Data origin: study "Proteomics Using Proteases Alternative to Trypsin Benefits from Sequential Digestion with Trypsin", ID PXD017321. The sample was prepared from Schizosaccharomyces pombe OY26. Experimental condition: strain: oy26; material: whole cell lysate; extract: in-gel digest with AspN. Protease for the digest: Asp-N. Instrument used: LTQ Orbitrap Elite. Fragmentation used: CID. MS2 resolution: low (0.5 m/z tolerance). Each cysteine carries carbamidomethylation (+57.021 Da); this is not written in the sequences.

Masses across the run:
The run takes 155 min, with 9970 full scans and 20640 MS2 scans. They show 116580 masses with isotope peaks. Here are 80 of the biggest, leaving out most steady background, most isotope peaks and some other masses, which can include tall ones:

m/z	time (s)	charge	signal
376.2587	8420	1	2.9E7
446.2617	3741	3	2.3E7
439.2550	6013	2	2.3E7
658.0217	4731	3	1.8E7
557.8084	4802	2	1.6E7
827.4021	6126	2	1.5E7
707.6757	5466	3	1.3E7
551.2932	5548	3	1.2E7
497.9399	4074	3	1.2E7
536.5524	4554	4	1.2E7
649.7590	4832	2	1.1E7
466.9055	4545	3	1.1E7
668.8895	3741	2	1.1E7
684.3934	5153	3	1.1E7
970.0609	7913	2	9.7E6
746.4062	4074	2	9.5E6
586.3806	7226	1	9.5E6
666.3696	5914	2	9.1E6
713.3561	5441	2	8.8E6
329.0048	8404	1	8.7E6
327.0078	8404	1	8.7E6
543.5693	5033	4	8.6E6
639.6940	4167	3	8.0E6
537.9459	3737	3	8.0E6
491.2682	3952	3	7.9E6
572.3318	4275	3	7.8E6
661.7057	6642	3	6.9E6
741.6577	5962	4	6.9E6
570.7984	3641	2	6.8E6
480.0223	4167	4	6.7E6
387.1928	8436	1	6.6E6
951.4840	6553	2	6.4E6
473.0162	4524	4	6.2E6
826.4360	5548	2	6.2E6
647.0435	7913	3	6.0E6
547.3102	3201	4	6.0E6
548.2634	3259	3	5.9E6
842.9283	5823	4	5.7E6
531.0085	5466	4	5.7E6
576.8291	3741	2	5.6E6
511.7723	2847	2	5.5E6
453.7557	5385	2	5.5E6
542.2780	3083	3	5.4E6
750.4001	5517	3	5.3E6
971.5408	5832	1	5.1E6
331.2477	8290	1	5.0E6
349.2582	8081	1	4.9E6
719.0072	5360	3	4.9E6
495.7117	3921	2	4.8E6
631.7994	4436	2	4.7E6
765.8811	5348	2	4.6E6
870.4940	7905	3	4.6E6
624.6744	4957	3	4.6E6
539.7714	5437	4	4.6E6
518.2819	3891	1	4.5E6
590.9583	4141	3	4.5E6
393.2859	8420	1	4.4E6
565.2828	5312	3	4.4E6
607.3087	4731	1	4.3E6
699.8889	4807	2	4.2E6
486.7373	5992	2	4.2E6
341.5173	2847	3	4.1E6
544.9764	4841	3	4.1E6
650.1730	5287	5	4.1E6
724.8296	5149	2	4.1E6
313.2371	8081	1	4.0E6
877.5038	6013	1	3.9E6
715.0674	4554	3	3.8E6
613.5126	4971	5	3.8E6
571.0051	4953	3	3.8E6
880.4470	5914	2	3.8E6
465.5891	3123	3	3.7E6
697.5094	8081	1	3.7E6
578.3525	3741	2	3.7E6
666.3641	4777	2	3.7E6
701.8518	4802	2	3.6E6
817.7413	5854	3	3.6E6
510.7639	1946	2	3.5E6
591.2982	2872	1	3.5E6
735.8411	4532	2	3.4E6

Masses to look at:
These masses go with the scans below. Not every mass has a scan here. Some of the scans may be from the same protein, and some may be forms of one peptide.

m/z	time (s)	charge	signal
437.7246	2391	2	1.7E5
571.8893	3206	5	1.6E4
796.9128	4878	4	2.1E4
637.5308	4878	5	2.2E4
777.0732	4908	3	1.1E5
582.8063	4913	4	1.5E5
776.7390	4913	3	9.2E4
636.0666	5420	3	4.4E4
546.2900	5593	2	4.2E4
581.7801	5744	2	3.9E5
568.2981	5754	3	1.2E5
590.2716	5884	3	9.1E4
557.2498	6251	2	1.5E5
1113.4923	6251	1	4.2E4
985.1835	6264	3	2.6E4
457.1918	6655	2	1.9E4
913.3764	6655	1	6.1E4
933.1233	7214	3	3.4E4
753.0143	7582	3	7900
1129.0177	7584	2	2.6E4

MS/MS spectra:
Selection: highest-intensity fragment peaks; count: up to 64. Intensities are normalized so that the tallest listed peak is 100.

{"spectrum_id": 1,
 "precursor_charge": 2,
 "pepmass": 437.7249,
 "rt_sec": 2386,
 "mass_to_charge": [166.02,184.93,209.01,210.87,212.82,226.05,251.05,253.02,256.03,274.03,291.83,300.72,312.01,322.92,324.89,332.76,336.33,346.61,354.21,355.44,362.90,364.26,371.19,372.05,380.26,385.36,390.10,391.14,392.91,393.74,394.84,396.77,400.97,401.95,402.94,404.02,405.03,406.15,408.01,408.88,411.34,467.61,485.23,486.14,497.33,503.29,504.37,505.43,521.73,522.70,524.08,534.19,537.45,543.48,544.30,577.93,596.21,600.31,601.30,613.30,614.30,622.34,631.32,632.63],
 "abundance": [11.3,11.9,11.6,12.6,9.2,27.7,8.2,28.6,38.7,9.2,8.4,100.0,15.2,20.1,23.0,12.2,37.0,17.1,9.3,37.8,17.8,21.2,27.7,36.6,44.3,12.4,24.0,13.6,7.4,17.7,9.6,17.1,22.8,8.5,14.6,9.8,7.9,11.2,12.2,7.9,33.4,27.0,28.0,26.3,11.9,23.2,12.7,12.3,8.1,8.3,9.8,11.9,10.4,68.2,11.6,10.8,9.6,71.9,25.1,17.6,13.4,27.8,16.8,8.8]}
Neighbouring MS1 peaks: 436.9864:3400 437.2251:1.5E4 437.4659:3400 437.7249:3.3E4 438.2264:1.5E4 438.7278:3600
Ranked matches:
1. DKQLHSF, 0.99
What each peak is:
380.26 y6^2
372.05 b3
253.02 y2
485.23 b4
622.34 b5
226.05 b2-18
390.10 y3
503.29 y4
631.32 y5
166.02 y1
354.21 b3-18

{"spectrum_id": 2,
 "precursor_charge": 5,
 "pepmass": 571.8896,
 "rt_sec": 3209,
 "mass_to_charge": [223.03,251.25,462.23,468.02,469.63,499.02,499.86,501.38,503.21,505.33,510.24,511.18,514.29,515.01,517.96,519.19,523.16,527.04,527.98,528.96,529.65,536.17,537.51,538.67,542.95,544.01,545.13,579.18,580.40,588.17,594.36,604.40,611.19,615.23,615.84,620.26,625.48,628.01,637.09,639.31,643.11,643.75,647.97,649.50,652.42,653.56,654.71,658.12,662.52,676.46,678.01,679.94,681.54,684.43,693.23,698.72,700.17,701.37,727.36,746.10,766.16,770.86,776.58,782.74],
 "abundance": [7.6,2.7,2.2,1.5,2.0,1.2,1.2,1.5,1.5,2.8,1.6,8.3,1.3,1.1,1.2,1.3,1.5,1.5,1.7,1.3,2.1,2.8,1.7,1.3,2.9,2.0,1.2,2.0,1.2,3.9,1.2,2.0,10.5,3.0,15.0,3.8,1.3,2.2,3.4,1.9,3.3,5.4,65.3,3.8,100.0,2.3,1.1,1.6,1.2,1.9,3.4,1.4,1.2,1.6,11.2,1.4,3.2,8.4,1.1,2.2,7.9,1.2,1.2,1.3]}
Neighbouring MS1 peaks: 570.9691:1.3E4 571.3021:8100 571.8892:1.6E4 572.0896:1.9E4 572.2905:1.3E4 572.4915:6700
Ranked matches: none found

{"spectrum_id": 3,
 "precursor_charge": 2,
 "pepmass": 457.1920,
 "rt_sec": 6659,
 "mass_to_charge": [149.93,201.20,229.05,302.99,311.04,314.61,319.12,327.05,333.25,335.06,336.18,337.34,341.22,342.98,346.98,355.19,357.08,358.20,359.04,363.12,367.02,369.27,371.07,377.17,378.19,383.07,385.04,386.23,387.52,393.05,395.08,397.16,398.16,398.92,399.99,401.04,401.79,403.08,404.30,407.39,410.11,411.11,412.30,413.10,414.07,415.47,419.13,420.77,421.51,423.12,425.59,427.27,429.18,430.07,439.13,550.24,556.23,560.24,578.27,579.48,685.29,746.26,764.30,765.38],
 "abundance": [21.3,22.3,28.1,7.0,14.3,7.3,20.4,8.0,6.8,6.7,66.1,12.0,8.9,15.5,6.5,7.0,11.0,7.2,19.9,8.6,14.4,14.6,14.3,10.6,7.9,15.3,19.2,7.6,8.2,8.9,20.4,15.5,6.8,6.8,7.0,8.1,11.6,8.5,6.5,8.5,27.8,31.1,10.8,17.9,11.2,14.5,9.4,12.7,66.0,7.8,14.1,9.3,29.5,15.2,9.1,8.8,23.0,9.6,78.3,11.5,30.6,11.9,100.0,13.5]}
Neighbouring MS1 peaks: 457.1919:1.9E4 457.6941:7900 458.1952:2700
Ranked matches:
1. DLEGYWM, 0.99
What each peak is:
764.30 b6
578.27 b5
336.18 y2
685.29 y5
229.05 b2
556.23 y4
201.20 a2
149.93 y1
397.16 b4-18
765.38 b6 isotope
746.26 b6-18
560.24 b5-18
358.20 b3

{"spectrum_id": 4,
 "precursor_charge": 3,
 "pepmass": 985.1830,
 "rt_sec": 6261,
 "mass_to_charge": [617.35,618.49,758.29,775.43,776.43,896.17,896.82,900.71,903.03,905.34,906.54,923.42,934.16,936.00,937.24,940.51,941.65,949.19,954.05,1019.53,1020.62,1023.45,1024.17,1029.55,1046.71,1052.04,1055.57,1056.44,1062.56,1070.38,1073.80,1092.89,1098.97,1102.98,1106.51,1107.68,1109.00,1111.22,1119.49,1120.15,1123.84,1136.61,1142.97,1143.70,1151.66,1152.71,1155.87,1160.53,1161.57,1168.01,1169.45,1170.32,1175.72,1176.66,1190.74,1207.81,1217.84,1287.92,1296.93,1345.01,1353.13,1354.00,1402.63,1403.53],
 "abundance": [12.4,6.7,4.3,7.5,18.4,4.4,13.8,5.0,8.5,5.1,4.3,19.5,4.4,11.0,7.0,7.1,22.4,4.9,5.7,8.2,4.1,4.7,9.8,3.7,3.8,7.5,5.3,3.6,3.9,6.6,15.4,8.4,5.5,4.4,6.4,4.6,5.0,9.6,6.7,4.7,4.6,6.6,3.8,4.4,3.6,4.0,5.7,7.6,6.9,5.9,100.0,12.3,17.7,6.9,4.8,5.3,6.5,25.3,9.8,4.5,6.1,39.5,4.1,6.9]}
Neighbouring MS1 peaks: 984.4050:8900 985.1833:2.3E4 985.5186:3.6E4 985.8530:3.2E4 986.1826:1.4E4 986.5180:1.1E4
Ranked matches:
1. DEIYVNGGSILPHKSISANIEVPGTIVM, 0.90
What each peak is:
1169.45 b22^2
1287.92 b25-18^2
941.65 b18^2
617.35 y6
1296.93 b25^2
940.51 y9-18

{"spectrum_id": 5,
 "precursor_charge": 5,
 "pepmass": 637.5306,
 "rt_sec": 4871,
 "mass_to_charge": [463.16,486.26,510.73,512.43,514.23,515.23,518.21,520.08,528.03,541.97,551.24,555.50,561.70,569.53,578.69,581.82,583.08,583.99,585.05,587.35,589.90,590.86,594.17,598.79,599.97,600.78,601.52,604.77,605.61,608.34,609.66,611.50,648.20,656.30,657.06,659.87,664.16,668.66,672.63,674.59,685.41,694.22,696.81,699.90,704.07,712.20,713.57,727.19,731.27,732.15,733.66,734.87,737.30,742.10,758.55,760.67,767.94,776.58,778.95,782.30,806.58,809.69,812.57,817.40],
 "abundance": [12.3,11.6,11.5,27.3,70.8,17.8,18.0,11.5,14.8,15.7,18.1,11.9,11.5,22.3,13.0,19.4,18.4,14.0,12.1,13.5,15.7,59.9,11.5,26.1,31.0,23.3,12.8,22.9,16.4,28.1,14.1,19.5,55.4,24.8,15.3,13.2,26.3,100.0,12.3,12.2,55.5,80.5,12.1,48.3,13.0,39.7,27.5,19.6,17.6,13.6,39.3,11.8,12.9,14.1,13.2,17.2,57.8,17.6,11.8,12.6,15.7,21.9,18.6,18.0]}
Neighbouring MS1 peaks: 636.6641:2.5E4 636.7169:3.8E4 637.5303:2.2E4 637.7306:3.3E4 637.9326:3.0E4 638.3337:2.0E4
Ranked matches:
1. DRIEPRPTSIEKEVFPAMVNDKQLHSF, 0.90
What each peak is:
514.23 b4
699.90 b18^3
712.20 b12^2
515.23 b4 isotope
776.58 b13^2

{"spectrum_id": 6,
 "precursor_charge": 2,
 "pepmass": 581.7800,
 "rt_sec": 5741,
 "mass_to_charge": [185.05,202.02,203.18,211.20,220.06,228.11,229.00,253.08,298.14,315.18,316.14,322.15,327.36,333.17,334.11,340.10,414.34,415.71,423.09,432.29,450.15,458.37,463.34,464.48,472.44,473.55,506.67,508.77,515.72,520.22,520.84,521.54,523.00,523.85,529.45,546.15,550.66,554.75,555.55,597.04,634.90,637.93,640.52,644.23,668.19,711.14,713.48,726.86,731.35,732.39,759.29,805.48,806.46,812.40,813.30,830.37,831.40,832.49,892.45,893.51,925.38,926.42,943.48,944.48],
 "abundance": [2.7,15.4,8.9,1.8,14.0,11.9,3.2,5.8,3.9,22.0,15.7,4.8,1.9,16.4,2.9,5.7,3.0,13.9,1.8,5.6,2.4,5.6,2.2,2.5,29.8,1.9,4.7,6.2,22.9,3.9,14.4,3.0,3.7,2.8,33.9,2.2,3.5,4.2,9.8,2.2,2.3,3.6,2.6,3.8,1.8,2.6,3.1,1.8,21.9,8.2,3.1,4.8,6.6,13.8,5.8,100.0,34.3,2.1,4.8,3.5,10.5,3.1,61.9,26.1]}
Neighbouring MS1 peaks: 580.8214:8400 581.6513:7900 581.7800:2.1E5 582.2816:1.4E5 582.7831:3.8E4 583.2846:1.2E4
Ranked matches:
1. DHSPFFVLNS, 0.99
What each peak is:
830.37 b7
943.48 b8
831.40 b7 isotope
529.45 b9^2
472.44 b8^2
944.48 b8 isotope
315.18 y3-18
731.35 b6
333.17 y3
202.02 y2-18
220.06 y2
415.71 b7^2
812.40 b7-18
925.38 b8-18
732.39 b6 isotope
806.46 y7-17
253.08 b2
813.30 b7-18 isotope
340.10 b3
432.29 y4
805.48 y7-18
322.15 b3-18
892.45 y8-18
926.42 b8-18 isotope

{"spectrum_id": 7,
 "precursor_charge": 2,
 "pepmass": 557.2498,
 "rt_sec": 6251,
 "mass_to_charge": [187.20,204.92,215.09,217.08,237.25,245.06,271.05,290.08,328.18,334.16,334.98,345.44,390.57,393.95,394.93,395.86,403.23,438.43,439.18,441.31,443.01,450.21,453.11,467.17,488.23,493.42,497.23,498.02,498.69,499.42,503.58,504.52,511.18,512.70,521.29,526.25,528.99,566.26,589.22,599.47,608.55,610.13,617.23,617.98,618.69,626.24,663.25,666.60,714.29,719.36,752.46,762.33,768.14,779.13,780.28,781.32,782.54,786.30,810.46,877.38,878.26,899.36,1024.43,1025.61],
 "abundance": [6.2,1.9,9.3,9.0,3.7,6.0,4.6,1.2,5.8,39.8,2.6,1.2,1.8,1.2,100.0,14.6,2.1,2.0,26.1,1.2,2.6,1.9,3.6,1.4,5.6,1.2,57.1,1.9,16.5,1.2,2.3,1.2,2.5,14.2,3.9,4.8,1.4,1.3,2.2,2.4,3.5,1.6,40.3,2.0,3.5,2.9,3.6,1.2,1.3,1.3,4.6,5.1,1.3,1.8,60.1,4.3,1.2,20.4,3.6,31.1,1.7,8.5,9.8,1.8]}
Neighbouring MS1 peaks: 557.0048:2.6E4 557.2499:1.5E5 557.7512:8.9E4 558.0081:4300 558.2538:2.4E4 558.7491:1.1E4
Ranked matches:
1. DVICEYPFA, 0.99
What each peak is:
780.28 b6
497.23 y4
617.23 b5
334.16 y3
877.38 b7
786.30 y6
1024.43 b8
215.09 b2
899.36 y7
187.20 a2
328.18 b3
488.23 b4
762.33 b6-18
781.32 b6 isotope
237.25 y2
626.24 y5
589.22 a5
1025.61 b8 isotope
878.26 b7 isotope

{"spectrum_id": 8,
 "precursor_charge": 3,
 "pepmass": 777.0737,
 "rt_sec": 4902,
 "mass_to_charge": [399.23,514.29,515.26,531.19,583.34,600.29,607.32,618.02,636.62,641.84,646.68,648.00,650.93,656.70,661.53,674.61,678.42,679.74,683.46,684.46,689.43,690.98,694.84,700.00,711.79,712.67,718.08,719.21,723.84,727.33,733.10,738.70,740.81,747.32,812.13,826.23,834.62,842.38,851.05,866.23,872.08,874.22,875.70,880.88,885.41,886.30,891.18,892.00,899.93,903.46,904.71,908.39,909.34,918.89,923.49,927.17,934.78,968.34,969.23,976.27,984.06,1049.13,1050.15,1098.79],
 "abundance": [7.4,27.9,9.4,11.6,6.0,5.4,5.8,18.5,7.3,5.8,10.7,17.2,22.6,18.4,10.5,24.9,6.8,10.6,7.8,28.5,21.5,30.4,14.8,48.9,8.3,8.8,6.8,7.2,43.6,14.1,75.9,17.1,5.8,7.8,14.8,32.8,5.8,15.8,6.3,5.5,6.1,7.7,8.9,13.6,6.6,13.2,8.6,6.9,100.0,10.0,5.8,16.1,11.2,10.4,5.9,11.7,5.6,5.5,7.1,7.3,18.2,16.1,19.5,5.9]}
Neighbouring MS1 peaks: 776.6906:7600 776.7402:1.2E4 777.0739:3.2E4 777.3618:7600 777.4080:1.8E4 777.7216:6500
Ranked matches:
1. DRIEPRPTSIEKEVFPAMVN at M+1, 0.90
What each peak is:
899.93 b15^2
733.10 y13^2
700.00 b18^3
723.84 y13-18^2
826.23 b14^2
514.29 b4
648.00 b11^2
738.70 y19^3
908.39 y16^2
1049.13 b18^2
531.19 y5
515.26 b4 isotope
711.79 b12^2
678.42 y6

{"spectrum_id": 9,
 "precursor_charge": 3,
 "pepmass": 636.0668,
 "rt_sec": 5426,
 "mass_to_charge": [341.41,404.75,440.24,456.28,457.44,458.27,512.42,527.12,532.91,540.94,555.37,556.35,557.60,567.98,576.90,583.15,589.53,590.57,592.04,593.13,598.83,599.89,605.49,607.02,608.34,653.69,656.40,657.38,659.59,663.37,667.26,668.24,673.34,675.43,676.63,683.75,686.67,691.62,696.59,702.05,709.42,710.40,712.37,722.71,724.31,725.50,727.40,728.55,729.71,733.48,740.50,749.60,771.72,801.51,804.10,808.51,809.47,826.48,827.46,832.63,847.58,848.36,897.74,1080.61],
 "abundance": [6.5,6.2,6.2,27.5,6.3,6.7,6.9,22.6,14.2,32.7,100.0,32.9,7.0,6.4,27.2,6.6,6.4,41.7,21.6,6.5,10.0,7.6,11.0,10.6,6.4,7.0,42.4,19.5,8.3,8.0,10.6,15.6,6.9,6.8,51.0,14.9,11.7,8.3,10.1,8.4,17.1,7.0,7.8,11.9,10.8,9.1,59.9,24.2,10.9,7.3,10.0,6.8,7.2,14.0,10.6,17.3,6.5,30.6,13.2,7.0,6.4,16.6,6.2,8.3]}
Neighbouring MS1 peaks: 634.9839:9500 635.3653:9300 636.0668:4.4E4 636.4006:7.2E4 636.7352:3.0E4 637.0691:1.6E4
Ranked matches:
1. DKLVKGVNLLVATPGRLL, 0.90
What each peak is:
555.37 y5
727.40 y7
676.63 b13^2
656.40 y6
590.57 b11^2
556.35 y5 isotope
540.94 b10^2
826.48 y8
456.28 b4
728.55 y7 isotope
527.12 y10^2
657.38 y6 isotope
808.51 y8-18
709.42 y7-18
827.46 y8 isotope
740.50 b7
1080.61 b10
458.27 y4
457.44 b4 isotope
440.24 y4-18

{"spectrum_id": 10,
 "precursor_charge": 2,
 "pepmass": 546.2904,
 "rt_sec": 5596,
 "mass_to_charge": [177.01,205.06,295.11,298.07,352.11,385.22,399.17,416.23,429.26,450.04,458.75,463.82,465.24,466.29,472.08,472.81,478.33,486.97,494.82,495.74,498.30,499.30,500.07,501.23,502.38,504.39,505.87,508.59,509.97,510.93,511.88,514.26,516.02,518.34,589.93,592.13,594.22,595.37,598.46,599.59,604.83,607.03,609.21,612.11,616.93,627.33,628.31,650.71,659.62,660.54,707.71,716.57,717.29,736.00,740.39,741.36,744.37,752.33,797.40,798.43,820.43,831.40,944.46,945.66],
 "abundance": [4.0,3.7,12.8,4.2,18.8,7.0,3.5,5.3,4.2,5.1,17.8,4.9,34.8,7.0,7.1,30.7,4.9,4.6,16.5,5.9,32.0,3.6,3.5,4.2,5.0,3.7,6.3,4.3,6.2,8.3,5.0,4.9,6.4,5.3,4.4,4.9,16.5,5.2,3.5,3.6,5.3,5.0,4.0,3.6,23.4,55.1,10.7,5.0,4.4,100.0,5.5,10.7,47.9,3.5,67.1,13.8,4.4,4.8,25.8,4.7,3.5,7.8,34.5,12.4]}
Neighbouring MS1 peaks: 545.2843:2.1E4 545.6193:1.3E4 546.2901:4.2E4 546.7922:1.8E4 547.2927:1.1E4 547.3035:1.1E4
Ranked matches:
1. DRILEIGFE, 0.99
What each peak is:
740.39 b6
627.33 b5
465.24 y4
944.46 b8
498.30 b4
472.81 b8^2
797.40 b7
352.11 y3
594.22 y5
741.36 b6 isotope
295.11 y2
628.31 b5 isotope
466.29 y4 isotope
385.22 b3
595.37 y5 isotope
798.43 b7 isotope
499.30 b4 isotope
820.43 y7

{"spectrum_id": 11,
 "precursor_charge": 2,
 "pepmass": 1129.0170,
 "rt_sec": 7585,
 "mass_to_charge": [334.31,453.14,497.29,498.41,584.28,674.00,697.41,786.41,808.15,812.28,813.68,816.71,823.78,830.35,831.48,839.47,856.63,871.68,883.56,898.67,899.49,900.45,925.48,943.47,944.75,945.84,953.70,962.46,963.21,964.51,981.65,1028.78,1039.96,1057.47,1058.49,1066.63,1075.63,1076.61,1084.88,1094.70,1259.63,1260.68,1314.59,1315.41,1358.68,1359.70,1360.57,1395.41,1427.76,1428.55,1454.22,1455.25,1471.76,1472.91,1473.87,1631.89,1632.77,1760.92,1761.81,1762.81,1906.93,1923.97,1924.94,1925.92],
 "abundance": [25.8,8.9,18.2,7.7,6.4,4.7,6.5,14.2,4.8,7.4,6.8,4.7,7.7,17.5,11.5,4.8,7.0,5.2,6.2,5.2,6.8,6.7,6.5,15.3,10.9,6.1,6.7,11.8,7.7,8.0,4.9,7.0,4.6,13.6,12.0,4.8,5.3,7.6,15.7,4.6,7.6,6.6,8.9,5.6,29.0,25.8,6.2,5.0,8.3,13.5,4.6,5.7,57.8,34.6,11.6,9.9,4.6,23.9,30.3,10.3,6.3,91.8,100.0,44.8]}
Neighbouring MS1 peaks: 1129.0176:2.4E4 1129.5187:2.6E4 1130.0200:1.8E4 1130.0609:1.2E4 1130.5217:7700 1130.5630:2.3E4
Against scan 6, this peptide measures about 1094.47 Da heavier. Recurring here: that scan's b7 and b8. Shifted by that mass, divided by the ion's charge: scan 6's b7^2 to 962.46 (b16^2 here), y2 to 1314.59 (y11 here), y3 to 1427.76 (y12 here).
Ranked matches:
1. DHSPFFVLNSDVICEYPFA, 0.99
What each peak is:
1924.94 b16 isotope
1923.97 b16
1471.76 b13
1472.91 b13 isotope
1761.81 b15 isotope
1358.68 b12
1359.70 b12 isotope
334.31 y3
1760.92 b15
497.29 y4
830.35 b7
1084.88 b18^2
943.47 b8
786.41 y6
1057.47 b9
962.46 b16^2
831.48 b7 isotope
1631.89 b14
1314.59 y11
1427.76 y12
498.41 y4 isotope
1259.63 b11
812.28 b7-18
899.49 y7
1260.68 b11 isotope
925.48 b8-18
584.28 b5
1906.93 b16-17
1315.41 y11 isotope
1632.77 b14 isotope

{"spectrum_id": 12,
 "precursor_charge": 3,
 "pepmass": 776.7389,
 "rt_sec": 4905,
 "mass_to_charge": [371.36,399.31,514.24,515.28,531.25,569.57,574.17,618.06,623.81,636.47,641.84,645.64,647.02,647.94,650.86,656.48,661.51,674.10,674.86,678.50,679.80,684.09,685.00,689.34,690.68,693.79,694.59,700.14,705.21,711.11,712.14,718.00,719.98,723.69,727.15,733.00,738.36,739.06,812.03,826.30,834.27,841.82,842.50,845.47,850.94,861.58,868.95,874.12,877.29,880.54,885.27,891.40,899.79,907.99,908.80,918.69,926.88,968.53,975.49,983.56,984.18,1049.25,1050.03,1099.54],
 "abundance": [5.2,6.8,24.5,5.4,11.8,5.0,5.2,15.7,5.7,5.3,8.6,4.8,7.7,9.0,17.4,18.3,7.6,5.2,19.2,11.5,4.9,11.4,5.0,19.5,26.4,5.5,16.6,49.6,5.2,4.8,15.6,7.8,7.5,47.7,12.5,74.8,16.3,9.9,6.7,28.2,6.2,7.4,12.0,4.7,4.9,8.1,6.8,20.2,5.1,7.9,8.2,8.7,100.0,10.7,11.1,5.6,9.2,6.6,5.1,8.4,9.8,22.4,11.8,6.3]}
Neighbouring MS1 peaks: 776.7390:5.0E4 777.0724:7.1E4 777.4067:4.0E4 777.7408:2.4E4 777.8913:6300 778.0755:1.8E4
Compared with scan 5, the neutral mass is about 855.42 Da lighter. Recurring here: scan 5's b4, b12^2 and b18^3.
Ranked matches:
1. DRIEPRPTSIEKEVFPAMVN, 0.90
What each peak is:
899.79 b15^2
733.00 y13^2
700.14 b18^3
826.30 b14^2
514.24 b4
1049.25 b18^2
712.14 b12^2
531.25 y5
678.50 y6
907.99 y16^2
647.94 b11^2
983.56 b17^2
515.28 b4 isotope

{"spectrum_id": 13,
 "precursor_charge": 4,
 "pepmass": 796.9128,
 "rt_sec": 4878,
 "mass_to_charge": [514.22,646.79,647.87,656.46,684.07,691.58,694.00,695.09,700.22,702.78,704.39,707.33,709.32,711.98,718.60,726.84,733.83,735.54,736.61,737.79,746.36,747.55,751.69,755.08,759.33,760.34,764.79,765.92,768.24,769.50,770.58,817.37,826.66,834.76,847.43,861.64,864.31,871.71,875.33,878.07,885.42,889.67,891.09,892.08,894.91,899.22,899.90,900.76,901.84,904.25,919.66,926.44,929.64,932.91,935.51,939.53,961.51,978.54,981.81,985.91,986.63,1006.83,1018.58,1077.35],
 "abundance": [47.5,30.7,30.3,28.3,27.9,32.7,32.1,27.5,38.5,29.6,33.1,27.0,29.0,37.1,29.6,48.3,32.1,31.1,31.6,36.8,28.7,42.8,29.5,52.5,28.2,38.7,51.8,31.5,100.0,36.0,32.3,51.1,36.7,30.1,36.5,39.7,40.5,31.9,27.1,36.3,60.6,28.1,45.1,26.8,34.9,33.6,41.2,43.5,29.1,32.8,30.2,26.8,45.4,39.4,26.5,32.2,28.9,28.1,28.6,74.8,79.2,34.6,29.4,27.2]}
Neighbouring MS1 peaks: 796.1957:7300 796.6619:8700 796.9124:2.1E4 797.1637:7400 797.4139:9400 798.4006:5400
Ranked matches:
1. DRIEPRPTSIEKEVFPAMVNDKQLHSF at M+1, 0.90
What each peak is:
514.22 b4
759.33 y6

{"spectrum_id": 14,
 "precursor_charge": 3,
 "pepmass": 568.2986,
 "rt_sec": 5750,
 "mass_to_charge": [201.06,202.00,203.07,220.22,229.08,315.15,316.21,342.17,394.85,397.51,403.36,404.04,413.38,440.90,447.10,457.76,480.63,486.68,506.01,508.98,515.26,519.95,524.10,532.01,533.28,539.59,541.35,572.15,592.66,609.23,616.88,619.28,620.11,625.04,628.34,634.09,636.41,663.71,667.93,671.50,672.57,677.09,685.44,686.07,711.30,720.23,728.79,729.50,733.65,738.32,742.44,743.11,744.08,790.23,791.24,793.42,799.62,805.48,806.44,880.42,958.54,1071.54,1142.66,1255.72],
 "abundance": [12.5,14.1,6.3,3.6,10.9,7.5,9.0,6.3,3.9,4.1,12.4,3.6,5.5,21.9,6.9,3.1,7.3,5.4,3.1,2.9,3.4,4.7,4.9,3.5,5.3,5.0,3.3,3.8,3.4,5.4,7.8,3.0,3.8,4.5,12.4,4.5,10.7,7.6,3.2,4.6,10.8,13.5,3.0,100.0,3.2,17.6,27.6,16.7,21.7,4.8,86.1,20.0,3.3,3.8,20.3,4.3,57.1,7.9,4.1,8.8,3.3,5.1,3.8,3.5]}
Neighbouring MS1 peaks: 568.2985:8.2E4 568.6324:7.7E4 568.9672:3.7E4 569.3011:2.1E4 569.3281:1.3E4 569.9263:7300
Against scan 6, this peptide measures about 540.33 Da heavier. The peaks in common include scan 6's y2. Shifted by that mass, divided by the ion's charge: scan 6's b2 to 793.42 (b7 here), b3 to 880.42 (b8 here), b7^2 to 686.07 (b12^2 here), b8^2 to 742.44 (b13^2 here), b9^2 to 799.62 (b14^2 here).
Ranked matches:
1. DILAKDHSPFFVLNS, 0.99
What each peak is:
686.07 b12^2
742.44 b13^2
799.62 b14^2
728.79 y13-18^2
440.90 b8^2
733.65 b13-18^2
791.24 b14-17^2
202.00 y2-18
677.09 b12-18^2
201.06 a2
403.36 y7-18^2
229.08 b2
672.57 y12-18^2
636.41 b11^2
316.21 y3-17
880.42 b8
315.15 y3-18
342.17 b3
413.38 b4
793.42 b7
397.51 b7^2
220.22 y2
541.35 b5

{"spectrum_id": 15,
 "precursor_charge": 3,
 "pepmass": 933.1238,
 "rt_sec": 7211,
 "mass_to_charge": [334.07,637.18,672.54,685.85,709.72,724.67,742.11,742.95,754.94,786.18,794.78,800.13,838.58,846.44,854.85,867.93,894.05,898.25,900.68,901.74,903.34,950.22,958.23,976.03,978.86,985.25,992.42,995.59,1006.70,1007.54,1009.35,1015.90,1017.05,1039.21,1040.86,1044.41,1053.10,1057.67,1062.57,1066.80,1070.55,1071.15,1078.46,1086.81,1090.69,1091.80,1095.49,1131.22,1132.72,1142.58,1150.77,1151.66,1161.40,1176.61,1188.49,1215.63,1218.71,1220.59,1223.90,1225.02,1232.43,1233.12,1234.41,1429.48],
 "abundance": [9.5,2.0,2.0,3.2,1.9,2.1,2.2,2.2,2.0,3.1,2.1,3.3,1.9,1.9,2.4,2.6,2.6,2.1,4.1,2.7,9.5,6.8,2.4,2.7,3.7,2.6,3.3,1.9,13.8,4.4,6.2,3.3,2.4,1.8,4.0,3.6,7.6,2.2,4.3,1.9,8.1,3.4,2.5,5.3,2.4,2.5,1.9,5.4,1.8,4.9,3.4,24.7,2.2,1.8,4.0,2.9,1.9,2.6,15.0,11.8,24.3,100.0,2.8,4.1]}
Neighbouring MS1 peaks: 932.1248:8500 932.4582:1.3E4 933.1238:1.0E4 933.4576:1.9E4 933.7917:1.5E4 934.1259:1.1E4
Relative to scan 11, this peptide measures about 540.33 Da heavier. Shared peaks include that scan's y3 and y6. Shifted by that mass, divided by the ion's charge: scan 11's b16^2 to 1232.43 (b21^2 here).
Ranked matches:
1. DILAKDHSPFFVLNSDVICEYPFA, 0.90
What each peak is:
1232.43 b21^2
1223.90 b21-18^2
1006.70 b18^2
334.07 y3
950.22 b17^2
1086.81 b19^2
900.68 b16^2
685.85 b12^2
786.18 y6

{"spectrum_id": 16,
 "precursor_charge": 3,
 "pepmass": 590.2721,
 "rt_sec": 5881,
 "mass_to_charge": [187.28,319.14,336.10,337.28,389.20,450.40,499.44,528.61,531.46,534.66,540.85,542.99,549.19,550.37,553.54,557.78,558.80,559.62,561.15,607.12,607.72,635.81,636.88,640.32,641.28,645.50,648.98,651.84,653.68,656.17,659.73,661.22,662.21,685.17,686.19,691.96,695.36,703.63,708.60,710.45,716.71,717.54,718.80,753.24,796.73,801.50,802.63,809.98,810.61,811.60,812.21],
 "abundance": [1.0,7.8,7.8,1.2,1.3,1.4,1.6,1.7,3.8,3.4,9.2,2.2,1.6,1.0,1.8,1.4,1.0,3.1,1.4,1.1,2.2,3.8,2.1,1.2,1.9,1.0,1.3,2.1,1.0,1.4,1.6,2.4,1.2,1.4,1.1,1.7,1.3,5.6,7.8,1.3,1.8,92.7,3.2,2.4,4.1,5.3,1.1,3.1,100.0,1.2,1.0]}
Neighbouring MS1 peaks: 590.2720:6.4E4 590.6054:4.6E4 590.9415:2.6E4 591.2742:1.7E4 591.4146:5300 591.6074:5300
Ranked matches:
1. DKQLHSFDLEGYWM, 0.90
What each peak is:
810.61 b13^2
717.54 b12^2
540.85 b13^3
336.10 y2
801.50 b13-18^2
635.81 b11^2
542.99 b9^2

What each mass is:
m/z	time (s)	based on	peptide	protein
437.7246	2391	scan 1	DKQLHSF	mpg1
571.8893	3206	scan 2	unknown	-
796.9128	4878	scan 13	DRIEPRPTSIEKEVFPAMVNDKQLHSF at M+1	mpg1
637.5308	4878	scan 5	DRIEPRPTSIEKEVFPAMVNDKQLHSF	mpg1
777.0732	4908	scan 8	DRIEPRPTSIEKEVFPAMVN at M+1	mpg1
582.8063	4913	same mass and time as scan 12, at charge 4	DRIEPRPTSIEKEVFPAMVN	mpg1
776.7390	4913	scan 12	DRIEPRPTSIEKEVFPAMVN	mpg1
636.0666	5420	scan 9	DKLVKGVNLLVATPGRLL	has1
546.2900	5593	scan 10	DRILEIGFE	has1
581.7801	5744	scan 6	DHSPFFVLNS	mpg1
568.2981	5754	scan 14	DILAKDHSPFFVLNS	mpg1
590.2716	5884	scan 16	DKQLHSFDLEGYWM	mpg1
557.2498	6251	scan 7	DVICEYPFA	mpg1
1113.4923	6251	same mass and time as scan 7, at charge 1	DVICEYPFA	mpg1
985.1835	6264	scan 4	DEIYVNGGSILPHKSISANIEVPGTIVM	mpg1
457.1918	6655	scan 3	DLEGYWM	mpg1
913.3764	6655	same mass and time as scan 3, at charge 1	DLEGYWM	mpg1
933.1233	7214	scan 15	DILAKDHSPFFVLNSDVICEYPFA	mpg1
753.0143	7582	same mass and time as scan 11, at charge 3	DHSPFFVLNSDVICEYPFA	mpg1
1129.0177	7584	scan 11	DHSPFFVLNSDVICEYPFA	mpg1

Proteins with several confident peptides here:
- Scans 1, 3, 4, 5, 6, 7, 8, 11, 12, 13, 14, 15 and 16: 11 peptides of Mannose-1-phosphate guanyltransferase (mpg1, O74484). These scans cover residues 95-118, 185-218 and 336-363 of its 363 residues.
- Scans 9 and 10: 2 peptides of ATP-dependent RNA helicase has1 (has1, Q09916). These scans cover residues 206-223 and 246-254 of its 578 residues.